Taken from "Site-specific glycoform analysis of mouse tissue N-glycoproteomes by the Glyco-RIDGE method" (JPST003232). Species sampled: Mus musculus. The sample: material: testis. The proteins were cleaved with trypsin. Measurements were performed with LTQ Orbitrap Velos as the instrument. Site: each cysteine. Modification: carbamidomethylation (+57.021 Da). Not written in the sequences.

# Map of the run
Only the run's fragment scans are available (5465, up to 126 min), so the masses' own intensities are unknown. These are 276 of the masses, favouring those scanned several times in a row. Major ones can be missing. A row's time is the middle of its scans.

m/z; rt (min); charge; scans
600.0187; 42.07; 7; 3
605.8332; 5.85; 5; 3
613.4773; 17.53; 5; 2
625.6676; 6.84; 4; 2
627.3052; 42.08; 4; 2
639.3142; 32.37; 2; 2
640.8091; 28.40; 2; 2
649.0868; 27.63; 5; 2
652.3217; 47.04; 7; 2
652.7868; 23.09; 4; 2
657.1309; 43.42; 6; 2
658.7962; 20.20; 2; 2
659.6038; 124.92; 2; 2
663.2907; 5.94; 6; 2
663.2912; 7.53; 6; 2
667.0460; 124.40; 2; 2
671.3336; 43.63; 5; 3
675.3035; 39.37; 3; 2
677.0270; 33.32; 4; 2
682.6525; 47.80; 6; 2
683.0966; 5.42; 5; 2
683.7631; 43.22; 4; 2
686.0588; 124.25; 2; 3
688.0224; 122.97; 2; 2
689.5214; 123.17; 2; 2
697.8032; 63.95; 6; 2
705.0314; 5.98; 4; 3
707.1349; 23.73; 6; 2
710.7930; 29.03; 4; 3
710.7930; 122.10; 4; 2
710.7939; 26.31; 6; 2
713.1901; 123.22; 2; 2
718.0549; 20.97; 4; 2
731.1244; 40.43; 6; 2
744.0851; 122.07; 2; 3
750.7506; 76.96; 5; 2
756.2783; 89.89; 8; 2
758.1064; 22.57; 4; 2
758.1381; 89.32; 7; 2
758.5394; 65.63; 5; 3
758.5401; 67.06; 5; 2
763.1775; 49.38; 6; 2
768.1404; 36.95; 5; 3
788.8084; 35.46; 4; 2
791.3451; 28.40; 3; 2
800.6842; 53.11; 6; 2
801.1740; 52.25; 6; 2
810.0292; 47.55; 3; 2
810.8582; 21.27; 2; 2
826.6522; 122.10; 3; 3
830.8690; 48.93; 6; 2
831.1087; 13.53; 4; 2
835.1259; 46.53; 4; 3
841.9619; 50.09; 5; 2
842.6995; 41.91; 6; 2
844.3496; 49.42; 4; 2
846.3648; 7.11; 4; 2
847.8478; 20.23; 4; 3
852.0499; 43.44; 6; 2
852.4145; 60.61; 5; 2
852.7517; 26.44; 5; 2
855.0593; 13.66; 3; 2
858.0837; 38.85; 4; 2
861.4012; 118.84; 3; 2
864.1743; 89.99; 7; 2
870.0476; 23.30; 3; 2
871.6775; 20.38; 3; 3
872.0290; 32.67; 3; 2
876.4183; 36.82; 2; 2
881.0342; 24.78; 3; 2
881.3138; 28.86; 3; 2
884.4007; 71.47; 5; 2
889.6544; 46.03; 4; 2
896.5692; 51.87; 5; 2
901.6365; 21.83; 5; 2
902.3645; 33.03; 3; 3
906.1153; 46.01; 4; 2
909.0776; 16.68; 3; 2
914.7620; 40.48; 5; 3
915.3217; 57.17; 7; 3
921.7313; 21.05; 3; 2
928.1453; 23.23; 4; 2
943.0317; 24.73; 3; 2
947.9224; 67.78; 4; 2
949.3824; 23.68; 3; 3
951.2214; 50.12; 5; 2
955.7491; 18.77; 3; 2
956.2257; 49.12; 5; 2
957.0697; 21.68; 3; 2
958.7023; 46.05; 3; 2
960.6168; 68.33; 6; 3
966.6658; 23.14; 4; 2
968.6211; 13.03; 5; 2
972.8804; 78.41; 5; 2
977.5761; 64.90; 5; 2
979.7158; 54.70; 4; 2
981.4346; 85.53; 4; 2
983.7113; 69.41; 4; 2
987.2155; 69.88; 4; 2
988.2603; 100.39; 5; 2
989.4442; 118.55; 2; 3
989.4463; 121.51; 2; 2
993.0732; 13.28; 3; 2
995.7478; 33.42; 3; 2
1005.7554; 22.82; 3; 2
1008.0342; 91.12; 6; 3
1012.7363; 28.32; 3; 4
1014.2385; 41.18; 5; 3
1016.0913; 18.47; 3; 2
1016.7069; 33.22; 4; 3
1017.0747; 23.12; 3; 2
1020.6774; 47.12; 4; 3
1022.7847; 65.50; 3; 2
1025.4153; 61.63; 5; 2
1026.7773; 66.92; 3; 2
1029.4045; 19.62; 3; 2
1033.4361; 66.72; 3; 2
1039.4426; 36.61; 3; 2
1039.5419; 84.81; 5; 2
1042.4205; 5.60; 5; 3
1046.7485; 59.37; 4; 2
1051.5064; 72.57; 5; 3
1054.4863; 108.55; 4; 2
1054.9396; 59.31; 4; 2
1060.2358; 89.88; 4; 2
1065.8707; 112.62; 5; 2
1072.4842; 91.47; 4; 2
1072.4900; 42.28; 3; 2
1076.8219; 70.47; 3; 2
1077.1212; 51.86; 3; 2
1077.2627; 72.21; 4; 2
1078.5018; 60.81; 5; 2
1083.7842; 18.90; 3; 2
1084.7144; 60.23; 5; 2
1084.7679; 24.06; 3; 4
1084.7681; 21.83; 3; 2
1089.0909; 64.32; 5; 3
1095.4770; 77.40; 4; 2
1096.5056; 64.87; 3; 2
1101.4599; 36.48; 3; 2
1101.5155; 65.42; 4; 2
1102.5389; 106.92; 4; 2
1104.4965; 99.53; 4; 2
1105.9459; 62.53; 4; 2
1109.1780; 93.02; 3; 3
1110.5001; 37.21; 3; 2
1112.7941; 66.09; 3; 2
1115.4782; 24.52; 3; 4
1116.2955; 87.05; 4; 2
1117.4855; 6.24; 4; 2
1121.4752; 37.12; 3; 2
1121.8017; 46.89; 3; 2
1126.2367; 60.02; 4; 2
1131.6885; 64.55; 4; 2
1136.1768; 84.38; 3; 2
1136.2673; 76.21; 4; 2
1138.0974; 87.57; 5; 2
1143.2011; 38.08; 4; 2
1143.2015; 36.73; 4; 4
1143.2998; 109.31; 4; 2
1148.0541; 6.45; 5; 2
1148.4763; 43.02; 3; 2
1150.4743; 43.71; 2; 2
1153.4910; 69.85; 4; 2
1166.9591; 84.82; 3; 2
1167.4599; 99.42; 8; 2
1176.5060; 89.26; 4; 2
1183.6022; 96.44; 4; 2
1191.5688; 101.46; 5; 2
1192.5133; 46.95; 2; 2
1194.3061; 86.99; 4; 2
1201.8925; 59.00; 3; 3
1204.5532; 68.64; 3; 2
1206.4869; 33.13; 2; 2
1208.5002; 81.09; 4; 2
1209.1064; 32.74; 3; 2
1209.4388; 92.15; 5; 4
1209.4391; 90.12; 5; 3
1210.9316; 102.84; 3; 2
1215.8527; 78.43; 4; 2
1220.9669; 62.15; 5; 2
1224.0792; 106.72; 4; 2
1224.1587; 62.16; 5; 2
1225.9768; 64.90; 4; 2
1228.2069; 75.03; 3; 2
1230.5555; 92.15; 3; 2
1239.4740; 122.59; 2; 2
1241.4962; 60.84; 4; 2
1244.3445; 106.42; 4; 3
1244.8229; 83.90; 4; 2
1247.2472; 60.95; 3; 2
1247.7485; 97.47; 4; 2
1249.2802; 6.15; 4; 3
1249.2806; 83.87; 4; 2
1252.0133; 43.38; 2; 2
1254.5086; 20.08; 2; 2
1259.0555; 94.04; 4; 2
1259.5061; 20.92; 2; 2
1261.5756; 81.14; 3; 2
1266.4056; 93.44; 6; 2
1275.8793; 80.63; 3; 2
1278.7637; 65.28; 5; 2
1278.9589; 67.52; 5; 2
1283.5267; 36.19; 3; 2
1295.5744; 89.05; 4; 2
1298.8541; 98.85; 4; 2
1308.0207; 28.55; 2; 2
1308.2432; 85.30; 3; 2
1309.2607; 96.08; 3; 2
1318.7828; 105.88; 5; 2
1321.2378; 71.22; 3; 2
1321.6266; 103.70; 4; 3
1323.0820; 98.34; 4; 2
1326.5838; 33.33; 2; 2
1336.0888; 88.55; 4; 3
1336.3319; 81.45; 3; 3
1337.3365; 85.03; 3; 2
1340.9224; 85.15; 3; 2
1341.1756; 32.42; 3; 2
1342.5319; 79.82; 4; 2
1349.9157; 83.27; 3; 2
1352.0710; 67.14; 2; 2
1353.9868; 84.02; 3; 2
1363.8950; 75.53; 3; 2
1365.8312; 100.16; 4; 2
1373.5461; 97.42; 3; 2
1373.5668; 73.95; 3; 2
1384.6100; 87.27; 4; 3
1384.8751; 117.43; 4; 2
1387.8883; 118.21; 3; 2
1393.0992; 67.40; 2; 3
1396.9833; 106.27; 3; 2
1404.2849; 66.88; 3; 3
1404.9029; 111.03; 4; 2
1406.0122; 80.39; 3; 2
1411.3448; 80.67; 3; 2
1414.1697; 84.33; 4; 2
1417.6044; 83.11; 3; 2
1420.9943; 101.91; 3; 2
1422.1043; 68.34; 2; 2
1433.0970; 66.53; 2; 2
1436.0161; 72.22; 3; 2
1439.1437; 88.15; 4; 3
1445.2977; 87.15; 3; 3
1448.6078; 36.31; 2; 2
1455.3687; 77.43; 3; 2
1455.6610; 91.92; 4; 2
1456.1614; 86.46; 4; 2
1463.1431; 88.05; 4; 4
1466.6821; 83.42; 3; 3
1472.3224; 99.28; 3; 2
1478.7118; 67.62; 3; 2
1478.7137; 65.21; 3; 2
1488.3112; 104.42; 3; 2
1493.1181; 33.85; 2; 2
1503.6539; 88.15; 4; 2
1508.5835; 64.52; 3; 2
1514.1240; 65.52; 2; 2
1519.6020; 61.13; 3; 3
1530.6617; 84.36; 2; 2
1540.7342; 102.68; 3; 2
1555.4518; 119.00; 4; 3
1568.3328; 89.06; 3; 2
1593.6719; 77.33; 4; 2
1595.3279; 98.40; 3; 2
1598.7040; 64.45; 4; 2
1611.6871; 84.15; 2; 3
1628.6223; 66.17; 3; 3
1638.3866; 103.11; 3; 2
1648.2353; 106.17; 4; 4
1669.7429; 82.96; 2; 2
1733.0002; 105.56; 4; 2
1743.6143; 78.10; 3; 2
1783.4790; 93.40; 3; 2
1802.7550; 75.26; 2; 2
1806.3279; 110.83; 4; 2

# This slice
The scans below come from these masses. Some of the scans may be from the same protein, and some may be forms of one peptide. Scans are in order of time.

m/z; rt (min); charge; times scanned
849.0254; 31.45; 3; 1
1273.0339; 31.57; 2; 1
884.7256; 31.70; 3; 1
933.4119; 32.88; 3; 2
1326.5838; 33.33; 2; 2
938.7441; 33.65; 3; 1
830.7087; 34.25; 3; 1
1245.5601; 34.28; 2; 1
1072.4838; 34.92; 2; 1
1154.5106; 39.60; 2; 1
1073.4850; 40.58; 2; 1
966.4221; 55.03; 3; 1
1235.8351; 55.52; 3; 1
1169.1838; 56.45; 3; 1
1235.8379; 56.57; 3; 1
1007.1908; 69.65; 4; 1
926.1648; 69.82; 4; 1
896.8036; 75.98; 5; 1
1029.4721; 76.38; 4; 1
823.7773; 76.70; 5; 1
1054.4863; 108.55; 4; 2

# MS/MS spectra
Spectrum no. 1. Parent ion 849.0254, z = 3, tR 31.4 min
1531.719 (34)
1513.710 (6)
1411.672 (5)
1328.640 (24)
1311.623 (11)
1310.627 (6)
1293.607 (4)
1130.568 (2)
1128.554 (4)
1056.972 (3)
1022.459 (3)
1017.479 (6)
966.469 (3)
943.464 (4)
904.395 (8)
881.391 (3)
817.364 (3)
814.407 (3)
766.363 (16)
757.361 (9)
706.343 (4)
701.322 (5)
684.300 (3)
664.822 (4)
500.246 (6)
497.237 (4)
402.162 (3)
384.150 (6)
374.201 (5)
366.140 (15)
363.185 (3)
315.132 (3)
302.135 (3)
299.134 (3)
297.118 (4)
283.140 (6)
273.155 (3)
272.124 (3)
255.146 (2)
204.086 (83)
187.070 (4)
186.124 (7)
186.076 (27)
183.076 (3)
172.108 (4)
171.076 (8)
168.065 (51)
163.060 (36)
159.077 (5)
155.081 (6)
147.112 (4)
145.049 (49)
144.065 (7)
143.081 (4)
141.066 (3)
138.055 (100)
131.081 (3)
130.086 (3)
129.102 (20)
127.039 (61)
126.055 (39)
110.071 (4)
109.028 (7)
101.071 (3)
Annotated peaks: 138.055: HexNAc fragment | 204.086: HexNAc | 168.065: HexNAc-2H2O | 1531.719: Y1 | 186.076: HexNAc-H2O | 1328.640: Y0 | 129.102: y1-H2O | 766.363: Y1++ | 366.140: HexHexNAc | 144.065: HexNAc fragment | 384.150: b4-H2O | 500.246: y4 | 701.322: y6 | 497.237: b5-H2O | 147.112: y1 | 1128.554: y10 | 664.822: Y0++ | 297.118: b3-H2O | 110.071: immonium H | 684.300: y6-NH3 | 814.407: y7 | 299.134: y5-NH3++ | 402.162: b4 | 315.132: b3 | 363.185: y3 | 966.469: b9 | 183.076: b2-H2O | 130.086: y1-NH3
Possible peptides:
1. EANSLLSN[+1216.4229]HSEK 0.90

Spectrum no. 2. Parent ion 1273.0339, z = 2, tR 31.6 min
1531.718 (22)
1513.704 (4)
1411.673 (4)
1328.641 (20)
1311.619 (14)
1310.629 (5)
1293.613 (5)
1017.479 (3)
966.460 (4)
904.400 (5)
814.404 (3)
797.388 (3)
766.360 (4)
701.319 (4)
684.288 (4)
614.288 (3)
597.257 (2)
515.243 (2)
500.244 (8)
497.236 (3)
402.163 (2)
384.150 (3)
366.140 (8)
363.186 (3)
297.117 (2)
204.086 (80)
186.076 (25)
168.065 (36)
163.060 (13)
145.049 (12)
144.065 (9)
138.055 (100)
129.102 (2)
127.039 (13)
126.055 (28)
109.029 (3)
Annotated peaks: 138.055: HexNAc fragment | 204.086: HexNAc | 168.065: HexNAc-2H2O | 186.076: HexNAc-H2O | 1531.718: Y1 | 1328.641: Y0 | 144.065: HexNAc fragment | 366.140: HexHexNAc | 500.244: y4 | 701.319: y6 | 684.288: y6-NH3 | 966.460: b9 | 766.360: Y1++ | 384.150: b4-H2O | 497.236: b5-H2O | 614.288: y5 | 814.404: y7 | 363.186: y3 | 297.117: b3-H2O | 515.243: b5 | 597.257: y5-NH3 | 129.102: y1-H2O | 402.163: b4
Possible peptides:
1. EANSLLSN[+1216.4229]HSEK 0.90

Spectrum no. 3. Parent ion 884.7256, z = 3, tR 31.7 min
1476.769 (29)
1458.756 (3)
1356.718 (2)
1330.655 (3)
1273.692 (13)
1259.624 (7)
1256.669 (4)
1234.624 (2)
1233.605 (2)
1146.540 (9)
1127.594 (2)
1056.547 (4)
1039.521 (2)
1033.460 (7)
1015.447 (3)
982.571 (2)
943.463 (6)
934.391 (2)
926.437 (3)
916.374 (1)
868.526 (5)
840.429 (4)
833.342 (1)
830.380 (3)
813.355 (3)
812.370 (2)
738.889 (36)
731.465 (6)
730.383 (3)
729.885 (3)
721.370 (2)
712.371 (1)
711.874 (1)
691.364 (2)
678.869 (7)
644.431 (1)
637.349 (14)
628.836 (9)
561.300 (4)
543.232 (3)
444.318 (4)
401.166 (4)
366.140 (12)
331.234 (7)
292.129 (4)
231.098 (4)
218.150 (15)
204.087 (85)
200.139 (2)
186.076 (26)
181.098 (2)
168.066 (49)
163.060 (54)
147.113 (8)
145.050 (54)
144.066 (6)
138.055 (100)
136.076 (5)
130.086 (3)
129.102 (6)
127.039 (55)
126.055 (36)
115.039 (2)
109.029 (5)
Annotated peaks: 138.055: HexNAc fragment | 204.087: HexNAc | 168.066: HexNAc-2H2O | 738.889: Y1++ | 1476.769: Y1 | 186.076: HexNAc-H2O | 218.150: y2 | 637.349: Y0++ | 1273.692: Y0 | 366.140: HexHexNAc | 147.113: y1 | 331.234: y3 | 129.102: y1-H2O | 144.066: HexNAc fragment | 943.463: b8 | 731.465: y7 | 136.076: immonium Y | 868.526: y8 | 292.129: b2 | 840.429: Y2++ | 1056.547: b9 | 444.318: y4 | 830.380: b7 | 926.437: b8-NH3 | 130.086: y1-NH3 | 543.232: b4 | 813.355: b7-NH3 | 812.370: b7-H2O | 1039.521: b9-NH3 | 982.571: y9 | 1127.594: b10 | 200.139: y2-H2O | 644.431: y6
Possible peptides:
1. YQN[+1378.4757]HSTVIIAK 0.90

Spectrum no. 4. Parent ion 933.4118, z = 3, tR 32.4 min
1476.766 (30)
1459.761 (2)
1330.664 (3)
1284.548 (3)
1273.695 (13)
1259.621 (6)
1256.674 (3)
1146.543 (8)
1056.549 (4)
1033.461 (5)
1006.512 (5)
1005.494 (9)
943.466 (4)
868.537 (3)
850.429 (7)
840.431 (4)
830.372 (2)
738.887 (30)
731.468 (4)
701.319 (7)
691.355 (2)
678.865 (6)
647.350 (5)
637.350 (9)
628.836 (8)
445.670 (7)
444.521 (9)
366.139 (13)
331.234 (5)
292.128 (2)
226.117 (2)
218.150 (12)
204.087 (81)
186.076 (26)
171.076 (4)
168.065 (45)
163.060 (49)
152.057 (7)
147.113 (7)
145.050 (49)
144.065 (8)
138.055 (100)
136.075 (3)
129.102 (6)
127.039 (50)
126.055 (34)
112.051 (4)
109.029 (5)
Annotated peaks: 138.055: HexNAc fragment | 204.087: HexNAc | 168.065: HexNAc-2H2O | 1476.766: Y1 | 738.887: Y1++ | 186.076: HexNAc-H2O | 366.139: HexHexNAc | 1273.695: Y0 | 218.150: y2 | 637.350: Y0++ | 144.065: HexNAc fragment | 147.113: y1 | 129.102: y1-H2O | 331.234: y3 | 840.431: Y2++ | 1056.549: b9 | 731.468: y7 | 943.466: b8 | 136.075: immonium Y | 830.372: b7 | 292.128: b2
Possible peptides:
1. YQNHSTVIIAK plus an N-glycan near 1525 Da; its composition is open 0.90

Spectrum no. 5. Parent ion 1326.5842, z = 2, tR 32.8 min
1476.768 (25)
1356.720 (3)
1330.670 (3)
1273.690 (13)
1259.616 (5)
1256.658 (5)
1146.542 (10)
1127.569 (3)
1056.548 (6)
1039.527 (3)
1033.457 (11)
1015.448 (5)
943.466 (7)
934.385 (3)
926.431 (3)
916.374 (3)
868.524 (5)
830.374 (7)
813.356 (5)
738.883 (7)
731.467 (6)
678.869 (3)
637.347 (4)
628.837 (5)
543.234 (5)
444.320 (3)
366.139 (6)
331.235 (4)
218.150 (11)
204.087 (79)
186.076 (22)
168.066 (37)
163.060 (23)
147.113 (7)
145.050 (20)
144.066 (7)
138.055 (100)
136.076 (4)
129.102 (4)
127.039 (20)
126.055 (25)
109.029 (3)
Annotated peaks: 138.055: HexNAc fragment | 204.087: HexNAc | 168.066: HexNAc-2H2O | 1476.768: Y1 | 186.076: HexNAc-H2O | 1273.690: Y0 | 218.150: y2 | 144.066: HexNAc fragment | 147.113: y1 | 738.883: Y1++ | 830.374: b7 | 943.466: b8 | 1056.548: b9 | 366.139: HexHexNAc | 731.467: y7 | 813.356: b7-NH3 | 868.524: y8 | 543.234: b4 | 637.347: Y0++ | 136.076: immonium Y | 129.102: y1-H2O | 331.235: y3 | 926.431: b8-NH3 | 1039.527: b9-NH3 | 444.320: y4
Possible peptides:
1. YQN[+1378.4757]HSTVIIAK 0.90

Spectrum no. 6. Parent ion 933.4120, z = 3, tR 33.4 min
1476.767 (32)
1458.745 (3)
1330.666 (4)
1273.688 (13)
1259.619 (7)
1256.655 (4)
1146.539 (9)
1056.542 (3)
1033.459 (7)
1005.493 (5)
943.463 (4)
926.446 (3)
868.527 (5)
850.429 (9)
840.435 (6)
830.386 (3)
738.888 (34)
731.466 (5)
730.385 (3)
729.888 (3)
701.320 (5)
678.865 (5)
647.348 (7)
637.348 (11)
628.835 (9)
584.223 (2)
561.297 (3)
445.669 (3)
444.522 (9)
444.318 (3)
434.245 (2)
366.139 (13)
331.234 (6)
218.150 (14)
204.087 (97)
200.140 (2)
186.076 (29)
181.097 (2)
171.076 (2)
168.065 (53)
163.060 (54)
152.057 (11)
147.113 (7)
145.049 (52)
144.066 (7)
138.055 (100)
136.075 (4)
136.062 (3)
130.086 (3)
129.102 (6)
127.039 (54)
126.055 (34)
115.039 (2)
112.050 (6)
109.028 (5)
Annotated peaks: 138.055: HexNAc fragment | 204.087: HexNAc | 168.065: HexNAc-2H2O | 738.888: Y1++ | 1476.767: Y1 | 186.076: HexNAc-H2O | 218.150: y2 | 366.139: HexHexNAc | 1273.688: Y0 | 637.348: Y0++ | 144.066: HexNAc fragment | 147.113: y1 | 129.102: y1-H2O | 331.234: y3 | 840.435: Y2++ | 868.527: y8 | 731.466: y7 | 136.075: immonium Y | 943.463: b8 | 830.386: b7 | 130.086: y1-NH3 | 444.318: y4 | 1056.542: b9 | 200.140: y2-H2O
Possible peptides:
1. YQNHSTVIIAK, glycosylated (about 1525 Da of glycan, composition uncertain) 0.90

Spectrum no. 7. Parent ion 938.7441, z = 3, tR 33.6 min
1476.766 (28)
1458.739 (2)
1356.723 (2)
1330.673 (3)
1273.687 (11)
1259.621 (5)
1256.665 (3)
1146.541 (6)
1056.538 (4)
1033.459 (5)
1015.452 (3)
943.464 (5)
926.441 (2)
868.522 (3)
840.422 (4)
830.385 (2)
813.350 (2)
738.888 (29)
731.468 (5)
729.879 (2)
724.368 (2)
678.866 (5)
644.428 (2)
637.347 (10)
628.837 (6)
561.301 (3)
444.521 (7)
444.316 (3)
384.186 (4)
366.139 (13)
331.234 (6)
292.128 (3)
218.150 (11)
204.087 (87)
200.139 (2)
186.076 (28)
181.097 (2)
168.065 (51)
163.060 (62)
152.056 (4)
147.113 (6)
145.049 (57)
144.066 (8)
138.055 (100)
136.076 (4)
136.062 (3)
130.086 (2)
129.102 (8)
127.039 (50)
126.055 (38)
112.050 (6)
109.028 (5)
Annotated peaks: 138.055: HexNAc fragment | 204.087: HexNAc | 168.065: HexNAc-2H2O | 738.888: Y1++ | 1476.766: Y1 | 186.076: HexNAc-H2O | 366.139: HexHexNAc | 218.150: y2 | 1273.687: Y0 | 637.347: Y0++ | 129.102: y1-H2O | 144.066: HexNAc fragment | 147.113: y1 | 331.234: y3 | 731.468: y7 | 943.464: b8 | 136.076: immonium Y | 1056.538: b9 | 840.422: Y2++ | 868.522: y8 | 292.128: b2 | 444.316: y4 | 830.385: b7 | 200.139: y2-H2O | 130.086: y1-NH3 | 813.350: b7-NH3 | 926.441: b8-NH3 | 644.428: y6
Possible peptides:
1. YQN[+1540.5285]HSTVIIAK 0.90

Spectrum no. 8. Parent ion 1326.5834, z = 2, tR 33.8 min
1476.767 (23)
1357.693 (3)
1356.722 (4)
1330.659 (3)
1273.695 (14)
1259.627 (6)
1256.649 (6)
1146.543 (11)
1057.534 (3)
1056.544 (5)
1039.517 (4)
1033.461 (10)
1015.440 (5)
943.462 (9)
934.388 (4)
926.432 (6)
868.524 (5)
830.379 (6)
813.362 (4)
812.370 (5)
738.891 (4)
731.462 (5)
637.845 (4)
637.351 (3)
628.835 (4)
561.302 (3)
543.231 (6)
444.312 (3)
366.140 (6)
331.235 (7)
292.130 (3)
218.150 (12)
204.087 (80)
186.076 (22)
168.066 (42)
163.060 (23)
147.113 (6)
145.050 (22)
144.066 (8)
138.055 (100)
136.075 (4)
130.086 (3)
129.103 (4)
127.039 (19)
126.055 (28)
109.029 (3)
Annotated peaks: 138.055: HexNAc fragment | 204.087: HexNAc | 168.066: HexNAc-2H2O | 1476.767: Y1 | 186.076: HexNAc-H2O | 1273.695: Y0 | 218.150: y2 | 943.462: b8 | 144.066: HexNAc fragment | 331.235: y3 | 830.379: b7 | 366.140: HexHexNAc | 926.432: b8-NH3 | 147.113: y1 | 543.231: b4 | 731.462: y7 | 1056.544: b9 | 812.370: b7-H2O | 868.524: y8 | 136.075: immonium Y | 813.362: b7-NH3 | 129.103: y1-H2O | 738.891: Y1++ | 1039.517: b9-NH3 | 637.351: Y0++ | 444.312: y4 | 130.086: y1-NH3 | 292.130: b2
Possible peptides:
1. YQN[+1378.4757]HSTVIIAK 0.90

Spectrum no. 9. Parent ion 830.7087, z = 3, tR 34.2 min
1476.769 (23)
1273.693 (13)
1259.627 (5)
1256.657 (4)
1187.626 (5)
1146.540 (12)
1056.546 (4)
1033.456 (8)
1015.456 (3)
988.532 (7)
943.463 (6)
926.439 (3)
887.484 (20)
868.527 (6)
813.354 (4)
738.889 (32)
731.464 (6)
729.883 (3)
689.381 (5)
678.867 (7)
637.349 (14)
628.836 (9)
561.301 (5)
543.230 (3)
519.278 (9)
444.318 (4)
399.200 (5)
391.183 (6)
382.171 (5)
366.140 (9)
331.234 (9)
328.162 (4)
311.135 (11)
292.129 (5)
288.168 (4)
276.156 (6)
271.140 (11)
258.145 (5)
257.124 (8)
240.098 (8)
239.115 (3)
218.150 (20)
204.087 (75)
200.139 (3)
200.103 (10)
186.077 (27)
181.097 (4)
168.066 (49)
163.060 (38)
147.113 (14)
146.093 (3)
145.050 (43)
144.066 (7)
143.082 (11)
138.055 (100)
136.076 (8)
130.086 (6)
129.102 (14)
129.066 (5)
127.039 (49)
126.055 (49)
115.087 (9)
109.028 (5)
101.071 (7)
Annotated peaks: 138.055: HexNAc fragment | 204.087: HexNAc | 168.066: HexNAc-2H2O | 738.889: Y1++ | 186.077: HexNAc-H2O | 1476.769: Y1 | 218.150: y2 | 147.113: y1 | 637.349: Y0++ | 129.102: y1-H2O | 1273.693: Y0 | 366.140: HexHexNAc | 331.234: y3 | 136.076: immonium Y | 101.071: immonium Q | 144.066: HexNAc fragment | 731.464: y7 | 943.463: b8 | 868.527: y8 | 130.086: y1-NH3 | 292.129: b2 | 1056.546: b9 | 444.318: y4 | 813.354: b7-NH3 | 200.139: y2-H2O | 543.230: b4 | 926.439: b8-NH3
Possible peptides:
1. YQN[+1216.4229]HSTVIIAK 0.90

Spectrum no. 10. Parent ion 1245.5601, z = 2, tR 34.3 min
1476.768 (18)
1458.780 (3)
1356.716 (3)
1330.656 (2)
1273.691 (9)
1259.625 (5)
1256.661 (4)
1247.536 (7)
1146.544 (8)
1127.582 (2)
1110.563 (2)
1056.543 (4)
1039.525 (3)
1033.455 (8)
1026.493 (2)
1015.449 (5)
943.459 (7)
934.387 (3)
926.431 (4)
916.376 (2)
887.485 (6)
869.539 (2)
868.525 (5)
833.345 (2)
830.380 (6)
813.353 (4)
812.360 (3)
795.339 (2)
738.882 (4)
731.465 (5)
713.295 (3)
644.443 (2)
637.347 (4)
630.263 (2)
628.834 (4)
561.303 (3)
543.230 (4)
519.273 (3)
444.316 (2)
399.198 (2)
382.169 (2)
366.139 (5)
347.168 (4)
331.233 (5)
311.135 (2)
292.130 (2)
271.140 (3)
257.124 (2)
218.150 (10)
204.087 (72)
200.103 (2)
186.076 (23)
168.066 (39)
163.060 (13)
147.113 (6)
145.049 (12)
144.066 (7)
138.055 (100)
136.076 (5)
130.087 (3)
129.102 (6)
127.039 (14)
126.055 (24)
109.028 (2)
Annotated peaks: 138.055: HexNAc fragment | 204.087: HexNAc | 168.066: HexNAc-2H2O | 186.076: HexNAc-H2O | 1476.768: Y1 | 218.150: y2 | 1273.691: Y0 | 144.066: HexNAc fragment | 943.459: b8 | 129.102: y1-H2O | 147.113: y1 | 830.380: b7 | 731.465: y7 | 331.233: y3 | 868.525: y8 | 366.139: HexHexNAc | 136.076: immonium Y | 738.882: Y1++ | 813.353: b7-NH3 | 543.230: b4 | 926.431: b8-NH3 | 637.347: Y0++ | 1056.543: b9 | 812.360: b7-H2O | 1039.525: b9-NH3 | 713.295: b6-H2O | 130.087: y1-NH3 | 292.130: b2 | 444.316: y4 | 630.263: b5 | 1110.563: b10-NH3 | 1127.582: b10
Possible peptides:
1. YQN[+1216.4229]HSTVIIAK 0.90

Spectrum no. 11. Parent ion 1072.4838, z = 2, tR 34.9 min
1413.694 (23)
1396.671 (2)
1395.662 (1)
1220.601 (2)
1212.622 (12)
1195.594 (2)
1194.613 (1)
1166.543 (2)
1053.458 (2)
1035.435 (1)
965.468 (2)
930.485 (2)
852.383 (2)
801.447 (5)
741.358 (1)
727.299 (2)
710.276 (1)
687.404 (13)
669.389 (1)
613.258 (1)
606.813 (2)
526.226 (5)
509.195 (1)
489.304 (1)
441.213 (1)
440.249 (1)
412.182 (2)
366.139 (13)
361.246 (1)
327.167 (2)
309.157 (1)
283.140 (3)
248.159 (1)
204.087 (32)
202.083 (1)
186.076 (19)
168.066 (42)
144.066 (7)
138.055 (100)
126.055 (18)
Annotated peaks: 138.055: HexNAc fragment | 168.066: HexNAc-2H2O | 204.087: HexNAc | 1413.694: Y0 | 186.076: HexNAc-H2O | 687.404: y6 | 366.139: HexHexNAc | 1212.622: y11 | 144.066: HexNAc fragment | 801.447: y7 | 526.226: PGQEN internal | 283.140: PGQ internal | 606.813: y11++ | 412.182: PGQE internal | 327.167: PTQ internal | 930.485: y8 | 1195.594: y11-NH3 | 727.299: b7 | 1166.543: b11 | 1053.458: b10 | 440.249: PTQI internal | 710.276: b7-NH3 | 489.304: y4 | 248.159: y2 | 669.389: y6-H2O | 1194.613: y11-H2O | 361.246: y3 | 202.083: b2 | 309.157: PTQ-H2O internal | 613.258: b6
Possible peptides:
1. SNPGQENPTQITK plus O-linked sugar of composition HexNAc2Hex2 (+730.264 Da), site not determined 0.90

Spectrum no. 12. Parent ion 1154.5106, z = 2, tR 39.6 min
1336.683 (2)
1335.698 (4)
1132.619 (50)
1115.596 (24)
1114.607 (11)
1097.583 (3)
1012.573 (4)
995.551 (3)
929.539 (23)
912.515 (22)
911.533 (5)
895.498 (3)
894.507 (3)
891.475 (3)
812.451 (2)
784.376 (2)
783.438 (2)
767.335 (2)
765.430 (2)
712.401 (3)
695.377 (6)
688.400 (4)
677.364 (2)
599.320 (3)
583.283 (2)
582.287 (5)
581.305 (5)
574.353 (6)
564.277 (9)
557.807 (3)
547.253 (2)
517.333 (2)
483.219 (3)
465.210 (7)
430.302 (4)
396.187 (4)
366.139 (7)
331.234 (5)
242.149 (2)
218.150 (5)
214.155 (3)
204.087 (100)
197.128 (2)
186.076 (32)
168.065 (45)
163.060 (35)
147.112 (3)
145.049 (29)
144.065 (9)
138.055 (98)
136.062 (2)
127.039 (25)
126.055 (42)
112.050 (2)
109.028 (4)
Annotated peaks: 204.087: HexNAc | 138.055: HexNAc fragment | 1132.619: Y1 | 168.065: HexNAc-2H2O | 186.076: HexNAc-H2O | 929.539: Y0 | 144.065: HexNAc fragment | 366.139: HexHexNAc | 574.353: y6 | 695.377: b7-NH3 | 582.287: b6-NH3 | 331.234: y3 | 581.305: b6-H2O | 218.150: y2 | 396.187: b4-NH3 | 688.400: y7 | 430.302: y4 | 1335.698: Y2 | 599.320: b6 | 712.401: b7 | 147.112: y1 | 483.219: b5-NH3 | 214.155: a2 | 517.333: y5 | 783.438: b8 | 242.149: b2 | 765.430: b8-H2O
Possible peptides:
1. QLN[+1378.4757]GSVIAK 0.90

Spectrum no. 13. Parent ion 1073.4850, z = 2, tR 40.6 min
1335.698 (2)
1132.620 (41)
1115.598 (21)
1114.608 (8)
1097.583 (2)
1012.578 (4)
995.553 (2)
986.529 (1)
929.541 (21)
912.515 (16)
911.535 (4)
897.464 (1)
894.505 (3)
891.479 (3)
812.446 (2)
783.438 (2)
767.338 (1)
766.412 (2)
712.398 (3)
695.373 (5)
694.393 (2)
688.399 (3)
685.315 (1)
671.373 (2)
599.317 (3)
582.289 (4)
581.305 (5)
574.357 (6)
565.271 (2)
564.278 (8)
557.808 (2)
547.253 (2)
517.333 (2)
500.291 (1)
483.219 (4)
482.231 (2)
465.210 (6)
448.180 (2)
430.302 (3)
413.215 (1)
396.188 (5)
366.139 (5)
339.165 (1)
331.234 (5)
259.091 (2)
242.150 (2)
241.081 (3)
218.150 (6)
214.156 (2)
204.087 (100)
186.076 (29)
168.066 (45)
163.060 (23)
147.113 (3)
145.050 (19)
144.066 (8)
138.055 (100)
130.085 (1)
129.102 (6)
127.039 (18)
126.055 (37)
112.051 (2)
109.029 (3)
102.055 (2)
Annotated peaks: 138.055: HexNAc fragment | 204.087: HexNAc | 168.066: HexNAc-2H2O | 1132.620: Y1 | 186.076: HexNAc-H2O | 929.541: Y0 | 144.066: HexNAc fragment | 129.102: y1-H2O | 218.150: y2 | 574.357: y6 | 366.139: HexHexNAc | 695.373: b7-NH3 | 396.188: b4-NH3 | 331.234: y3 | 581.305: b6-H2O | 582.289: b6-NH3 | 483.219: b5-NH3 | 599.317: b6 | 688.399: y7 | 147.113: y1 | 430.302: y4 | 712.398: b7 | 1335.698: Y2 | 214.156: a2 | 242.150: b2 | 694.393: b7-H2O | 766.412: b8-NH3 | 517.333: y5 | 482.231: b5-H2O | 671.373: y7-NH3 | 783.438: b8 | 339.165: b3-NH3 | 130.085: y1-NH3 | 413.215: b4
Possible peptides:
1. QLN[+1216.4229]GSVIAK 0.90

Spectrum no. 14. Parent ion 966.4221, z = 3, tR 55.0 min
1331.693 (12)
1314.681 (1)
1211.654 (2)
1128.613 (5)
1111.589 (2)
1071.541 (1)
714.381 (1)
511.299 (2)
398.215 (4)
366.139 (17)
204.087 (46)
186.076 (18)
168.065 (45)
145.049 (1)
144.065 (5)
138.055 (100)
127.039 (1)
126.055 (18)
Annotated peaks: 138.055: HexNAc fragment | 204.087: HexNAc | 168.065: HexNAc-2H2O | 186.076: HexNAc-H2O | 366.139: HexHexNAc | 1331.693: Y1 | 144.065: HexNAc fragment | 1128.613: Y0 | 398.215: y3 | 511.299: y4 | 714.381: b7-NH3
Possible peptides:
1. VGNFSLIHNK, glycosylated (about 1769 Da of glycan, composition uncertain) 0.90

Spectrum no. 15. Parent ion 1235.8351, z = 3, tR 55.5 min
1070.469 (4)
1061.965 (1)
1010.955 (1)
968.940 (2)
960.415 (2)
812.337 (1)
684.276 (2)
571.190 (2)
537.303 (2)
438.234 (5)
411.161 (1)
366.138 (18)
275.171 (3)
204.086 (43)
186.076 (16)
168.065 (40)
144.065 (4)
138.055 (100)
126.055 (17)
Annotated peaks: 138.055: HexNAc fragment | 204.086: HexNAc | 168.065: HexNAc-2H2O | 366.138: HexHexNAc | 186.076: HexNAc-H2O | 438.234: y4 | 144.065: HexNAc fragment | 1070.469: Y1++ | 275.171: y3 | 968.940: Y0++ | 537.303: y5 | 684.276: b6 | 571.190: b5 | 411.161: b4 | 812.337: b7
Possible peptides:
1. DGTHCLQCNNSLVYGAK, glycosylated (about 1769 Da of glycan, composition uncertain) 0.90

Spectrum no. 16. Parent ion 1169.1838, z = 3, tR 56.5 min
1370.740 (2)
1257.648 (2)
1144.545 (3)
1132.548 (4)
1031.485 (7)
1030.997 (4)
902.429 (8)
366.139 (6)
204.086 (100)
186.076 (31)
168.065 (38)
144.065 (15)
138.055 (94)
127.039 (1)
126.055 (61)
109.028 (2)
Annotated peaks: 204.086: HexNAc | 138.055: HexNAc fragment | 168.065: HexNAc-2H2O | 186.076: HexNAc-H2O | 144.065: HexNAc fragment | 902.429: y8 | 1031.485: y9 | 366.139: HexHexNAc | 1132.548: Y1++ | 1030.997: Y0++ | 1144.545: y10 | 1257.648: y11 | 1370.740: y12
Possible peptides:
1. TGNTSTELIIEPERGNSDK with an N-glycan of about 1445 Da, composition not settled 0.90

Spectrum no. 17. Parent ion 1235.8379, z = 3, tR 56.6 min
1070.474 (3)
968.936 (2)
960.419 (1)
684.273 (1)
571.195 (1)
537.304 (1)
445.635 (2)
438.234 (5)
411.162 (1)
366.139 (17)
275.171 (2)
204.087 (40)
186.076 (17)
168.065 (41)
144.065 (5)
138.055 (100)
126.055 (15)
Annotated peaks: 138.055: HexNAc fragment | 168.065: HexNAc-2H2O | 204.087: HexNAc | 366.139: HexHexNAc | 186.076: HexNAc-H2O | 144.065: HexNAc fragment | 438.234: y4 | 1070.474: Y1++ | 275.171: y3 | 968.936: Y0++ | 571.195: b5 | 537.304: y5 | 684.273: b6 | 411.162: b4
Possible peptides:
1. DGTHCLQCNNSLVYGAK plus an N-glycan near 1769 Da; its composition is open 0.90

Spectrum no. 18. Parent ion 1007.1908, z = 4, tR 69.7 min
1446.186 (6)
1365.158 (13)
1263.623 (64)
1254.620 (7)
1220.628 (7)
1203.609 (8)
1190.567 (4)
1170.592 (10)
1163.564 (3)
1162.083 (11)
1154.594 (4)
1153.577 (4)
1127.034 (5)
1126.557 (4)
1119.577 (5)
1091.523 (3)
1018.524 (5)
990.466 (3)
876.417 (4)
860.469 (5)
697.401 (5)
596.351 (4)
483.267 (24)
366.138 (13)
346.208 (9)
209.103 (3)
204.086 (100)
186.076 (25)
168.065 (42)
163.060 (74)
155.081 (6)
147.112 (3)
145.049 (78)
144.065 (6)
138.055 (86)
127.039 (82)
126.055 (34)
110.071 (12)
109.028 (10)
Annotated peaks: 204.086: HexNAc | 138.055: HexNAc fragment | 1263.623: Y1++ | 168.065: HexNAc-2H2O | 186.076: HexNAc-H2O | 483.267: y4 | 1365.158: Y2++ | 366.138: HexHexNAc | 110.071: immonium H | 1162.083: Y0++ | 346.208: y3 | 1203.609: y11-NH3 | 1220.628: y11 | 144.065: HexNAc fragment | 1446.186: Y3++ | 1018.524: y9 | 1119.577: y10 | 860.469: y7 | 697.401: y6 | 1126.557: y20++ | 876.417: b8 | 596.351: y5 | 990.466: b9 | 209.103: HA internal | 147.112: y1
Possible peptides:
1. ADGSFRLEN[+1702.5813]ITTGTYTIHAQK 0.90

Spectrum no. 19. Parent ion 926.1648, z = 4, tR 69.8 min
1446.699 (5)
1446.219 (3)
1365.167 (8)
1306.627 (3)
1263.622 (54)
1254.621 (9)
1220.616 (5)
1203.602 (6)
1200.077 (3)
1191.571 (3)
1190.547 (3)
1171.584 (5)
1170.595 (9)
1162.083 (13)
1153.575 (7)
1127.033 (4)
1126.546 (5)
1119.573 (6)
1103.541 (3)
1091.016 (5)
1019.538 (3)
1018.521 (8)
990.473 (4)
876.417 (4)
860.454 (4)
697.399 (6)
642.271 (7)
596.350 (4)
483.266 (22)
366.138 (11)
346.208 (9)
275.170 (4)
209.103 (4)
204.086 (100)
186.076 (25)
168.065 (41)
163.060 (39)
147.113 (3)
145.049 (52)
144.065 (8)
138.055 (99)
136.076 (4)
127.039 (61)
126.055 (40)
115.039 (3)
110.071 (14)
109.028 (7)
Annotated peaks: 204.086: HexNAc | 138.055: HexNAc fragment | 1263.622: Y1++ | 168.065: HexNAc-2H2O | 186.076: HexNAc-H2O | 483.266: y4 | 110.071: immonium H | 1162.083: Y0++ | 366.138: HexHexNAc | 346.208: y3 | 1018.521: y9 | 1365.167: Y2++ | 144.065: HexNAc fragment | 1119.573: y10 | 1203.602: y11-NH3 | 697.399: y6 | 1446.699: b14-NH3 | 1220.616: y11 | 876.417: b8 | 596.350: y5 | 209.103: HA internal | 136.076: immonium Y | 860.454: y7 | 275.170: y2 | 990.473: b9 | 147.113: y1 | 1103.541: b10
Possible peptides:
1. ADGSFRLEN[+1378.4757]ITTGTYTIHAQK 0.90

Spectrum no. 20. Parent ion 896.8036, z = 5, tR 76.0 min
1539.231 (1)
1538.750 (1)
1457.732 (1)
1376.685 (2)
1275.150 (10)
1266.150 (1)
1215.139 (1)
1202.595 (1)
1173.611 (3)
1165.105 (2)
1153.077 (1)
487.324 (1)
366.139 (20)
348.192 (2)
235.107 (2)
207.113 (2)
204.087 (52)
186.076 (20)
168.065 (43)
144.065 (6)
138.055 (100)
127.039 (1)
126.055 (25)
Annotated peaks: no assignments
Possible peptides: not identified

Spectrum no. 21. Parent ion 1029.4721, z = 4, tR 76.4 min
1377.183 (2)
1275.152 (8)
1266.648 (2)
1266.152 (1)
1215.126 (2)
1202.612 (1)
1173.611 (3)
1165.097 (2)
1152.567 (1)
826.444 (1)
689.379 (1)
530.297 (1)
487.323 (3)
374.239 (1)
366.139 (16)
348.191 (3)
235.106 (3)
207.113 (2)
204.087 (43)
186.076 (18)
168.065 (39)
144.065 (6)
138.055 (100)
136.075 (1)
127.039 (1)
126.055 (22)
Annotated peaks: 138.055: HexNAc fragment | 204.087: HexNAc | 168.065: HexNAc-2H2O | 186.076: HexNAc-H2O | 366.139: HexHexNAc | 1275.152: Y1++ | 144.065: HexNAc fragment | 348.191: b3 | 235.106: b2 | 1173.611: Y0++ | 487.323: y4 | 207.113: a2 | 530.297: b5-H2O | 689.379: y6 | 826.444: y7 | 374.239: y3
Possible peptides:
1. SFLLSLAALHDNHTHSDIQVK with an N-glycan of about 1769 Da, composition not settled 0.90

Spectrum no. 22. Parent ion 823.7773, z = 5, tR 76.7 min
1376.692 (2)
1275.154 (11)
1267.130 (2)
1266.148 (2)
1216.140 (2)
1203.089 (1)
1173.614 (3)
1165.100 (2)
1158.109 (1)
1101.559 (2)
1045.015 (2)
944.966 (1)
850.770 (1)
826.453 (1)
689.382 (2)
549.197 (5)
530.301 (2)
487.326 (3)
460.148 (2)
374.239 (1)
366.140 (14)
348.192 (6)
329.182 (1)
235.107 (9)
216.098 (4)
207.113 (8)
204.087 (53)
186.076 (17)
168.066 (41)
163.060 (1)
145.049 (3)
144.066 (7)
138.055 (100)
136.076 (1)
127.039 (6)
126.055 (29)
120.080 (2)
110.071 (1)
Annotated peaks: 138.055: HexNAc fragment | 204.087: HexNAc | 168.066: HexNAc-2H2O | 186.076: HexNAc-H2O | 366.140: HexHexNAc | 1275.154: Y1++ | 235.107: b2 | 207.113: a2 | 144.066: HexNAc fragment | 348.192: b3 | 1173.614: Y0++ | 487.326: y4 | 120.080: immonium F | 1376.692: Y2++ | 530.301: b5-H2O | 689.382: y6 | 110.071: immonium H | 374.239: y3
Possible peptides:
1. SFLLSLAALHDNHTHSDIQVK with an N-glycan of about 1769 Da, composition not settled 0.90

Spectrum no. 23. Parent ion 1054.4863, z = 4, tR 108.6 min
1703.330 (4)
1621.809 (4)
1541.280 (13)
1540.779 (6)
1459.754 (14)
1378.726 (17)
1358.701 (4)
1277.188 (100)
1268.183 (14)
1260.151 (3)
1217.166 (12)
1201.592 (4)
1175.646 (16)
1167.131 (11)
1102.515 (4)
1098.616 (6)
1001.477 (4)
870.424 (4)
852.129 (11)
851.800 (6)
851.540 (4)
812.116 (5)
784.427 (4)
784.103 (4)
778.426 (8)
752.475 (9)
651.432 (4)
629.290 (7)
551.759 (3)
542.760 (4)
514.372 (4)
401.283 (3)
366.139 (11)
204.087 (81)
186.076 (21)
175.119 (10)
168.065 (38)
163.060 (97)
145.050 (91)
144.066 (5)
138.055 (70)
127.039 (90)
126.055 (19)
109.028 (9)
Annotated peaks: 1277.188: Y1++ | 204.087: HexNAc | 138.055: HexNAc fragment | 168.065: HexNAc-2H2O | 186.076: HexNAc-H2O | 1378.726: Y2++ | 1175.646: Y0++ | 1459.754: Y3++ | 1541.280: Y4++ M+1 | 366.139: HexHexNAc | 852.129: Y1+++ M+1 | 175.119: y1 | 752.475: y6 | 629.290: b5 | 851.800: Y1+++ | 1540.779: Y4++ | 144.066: HexNAc fragment | 651.432: y5 | 1201.592: b10 | 870.424: b7 | 1621.809: Y5++ | 514.372: y4 | 784.103: Y0+++ | 851.540: y7 | 542.760: b9-H2O++ | 1102.515: b9 | 1001.477: b8 | 551.759: b9++ | 401.283: y3
Possible peptides:
1. EIDRDQLMTVLAN[+1864.6342]VTHLLIR 0.90

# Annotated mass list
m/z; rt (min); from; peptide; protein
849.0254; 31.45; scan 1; EANSLLSN[+1216.4229]HSEK; Lama1
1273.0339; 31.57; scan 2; EANSLLSN[+1216.4229]HSEK; Lama1
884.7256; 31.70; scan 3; YQN[+1378.4757]HSTVIIAK; Pdilt
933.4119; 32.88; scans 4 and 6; YQNHSTVIIAK with an N-glycan of about 1525 Da, composition not settled; Pdilt
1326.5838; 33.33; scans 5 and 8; YQN[+1378.4757]HSTVIIAK; Pdilt
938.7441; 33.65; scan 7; YQN[+1540.5285]HSTVIIAK; Pdilt
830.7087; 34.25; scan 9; YQN[+1216.4229]HSTVIIAK; Pdilt
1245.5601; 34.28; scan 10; YQN[+1216.4229]HSTVIIAK; Pdilt
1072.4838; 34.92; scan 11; SNPGQENPTQITK with O-linked sugar of composition HexNAc2Hex2 (+730.264 Da); the site is not settled; Lrrc37
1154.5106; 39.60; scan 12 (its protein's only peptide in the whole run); QLN[+1378.4757]GSVIAK; Cd109 (rests on one peptide)
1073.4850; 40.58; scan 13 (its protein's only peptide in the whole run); QLN[+1216.4229]GSVIAK; Cd109 (rests on one peptide)
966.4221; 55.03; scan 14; VGNFSLIHNK plus an N-glycan near 1769 Da; its composition is open; Lrrc37
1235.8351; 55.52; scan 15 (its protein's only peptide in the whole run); DGTHCLQCNNSLVYGAK, glycosylated (about 1769 Da of glycan, composition uncertain); Zpbp (rests on one peptide)
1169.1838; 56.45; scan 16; TGNTSTELIIEPERGNSDK carrying about 1445 Da of N-glycan of unsettled composition; Lrrc37
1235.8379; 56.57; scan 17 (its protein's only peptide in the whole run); DGTHCLQCNNSLVYGAK carrying about 1769 Da of N-glycan of unsettled composition; Zpbp (rests on one peptide)
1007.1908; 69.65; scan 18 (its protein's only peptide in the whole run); ADGSFRLEN[+1702.5813]ITTGTYTIHAQK; Nomo1 (rests on one peptide)
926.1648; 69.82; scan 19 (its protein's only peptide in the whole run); ADGSFRLEN[+1378.4757]ITTGTYTIHAQK; Nomo1 (rests on one peptide)
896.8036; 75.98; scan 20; unknown; -
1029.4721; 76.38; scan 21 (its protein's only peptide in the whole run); SFLLSLAALHDNHTHSDIQVK plus an N-glycan near 1769 Da; its composition is open; Pld3 (rests on one peptide)
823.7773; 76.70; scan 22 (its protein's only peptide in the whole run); SFLLSLAALHDNHTHSDIQVK with an N-glycan of about 1769 Da, composition not settled; Pld3 (rests on one peptide)
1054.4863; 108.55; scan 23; EIDRDQLMTVLAN[+1864.6342]VTHLLIR; Lama1

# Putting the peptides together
- Scans 1, 2 and 23: 2 peptides of Laminin subunit alpha-1 (Lama1, P19137). These scans cover residues 660-679 and 1756-1767 of its 3083 residues.
- Scans 11, 14 and 16: 3 peptides of Leucine rich repeat containing 37 (Lrrc37, A2A9H6). These scans cover residues 668-677, 2132-2144 and 2963-2981 of its 3643 residues.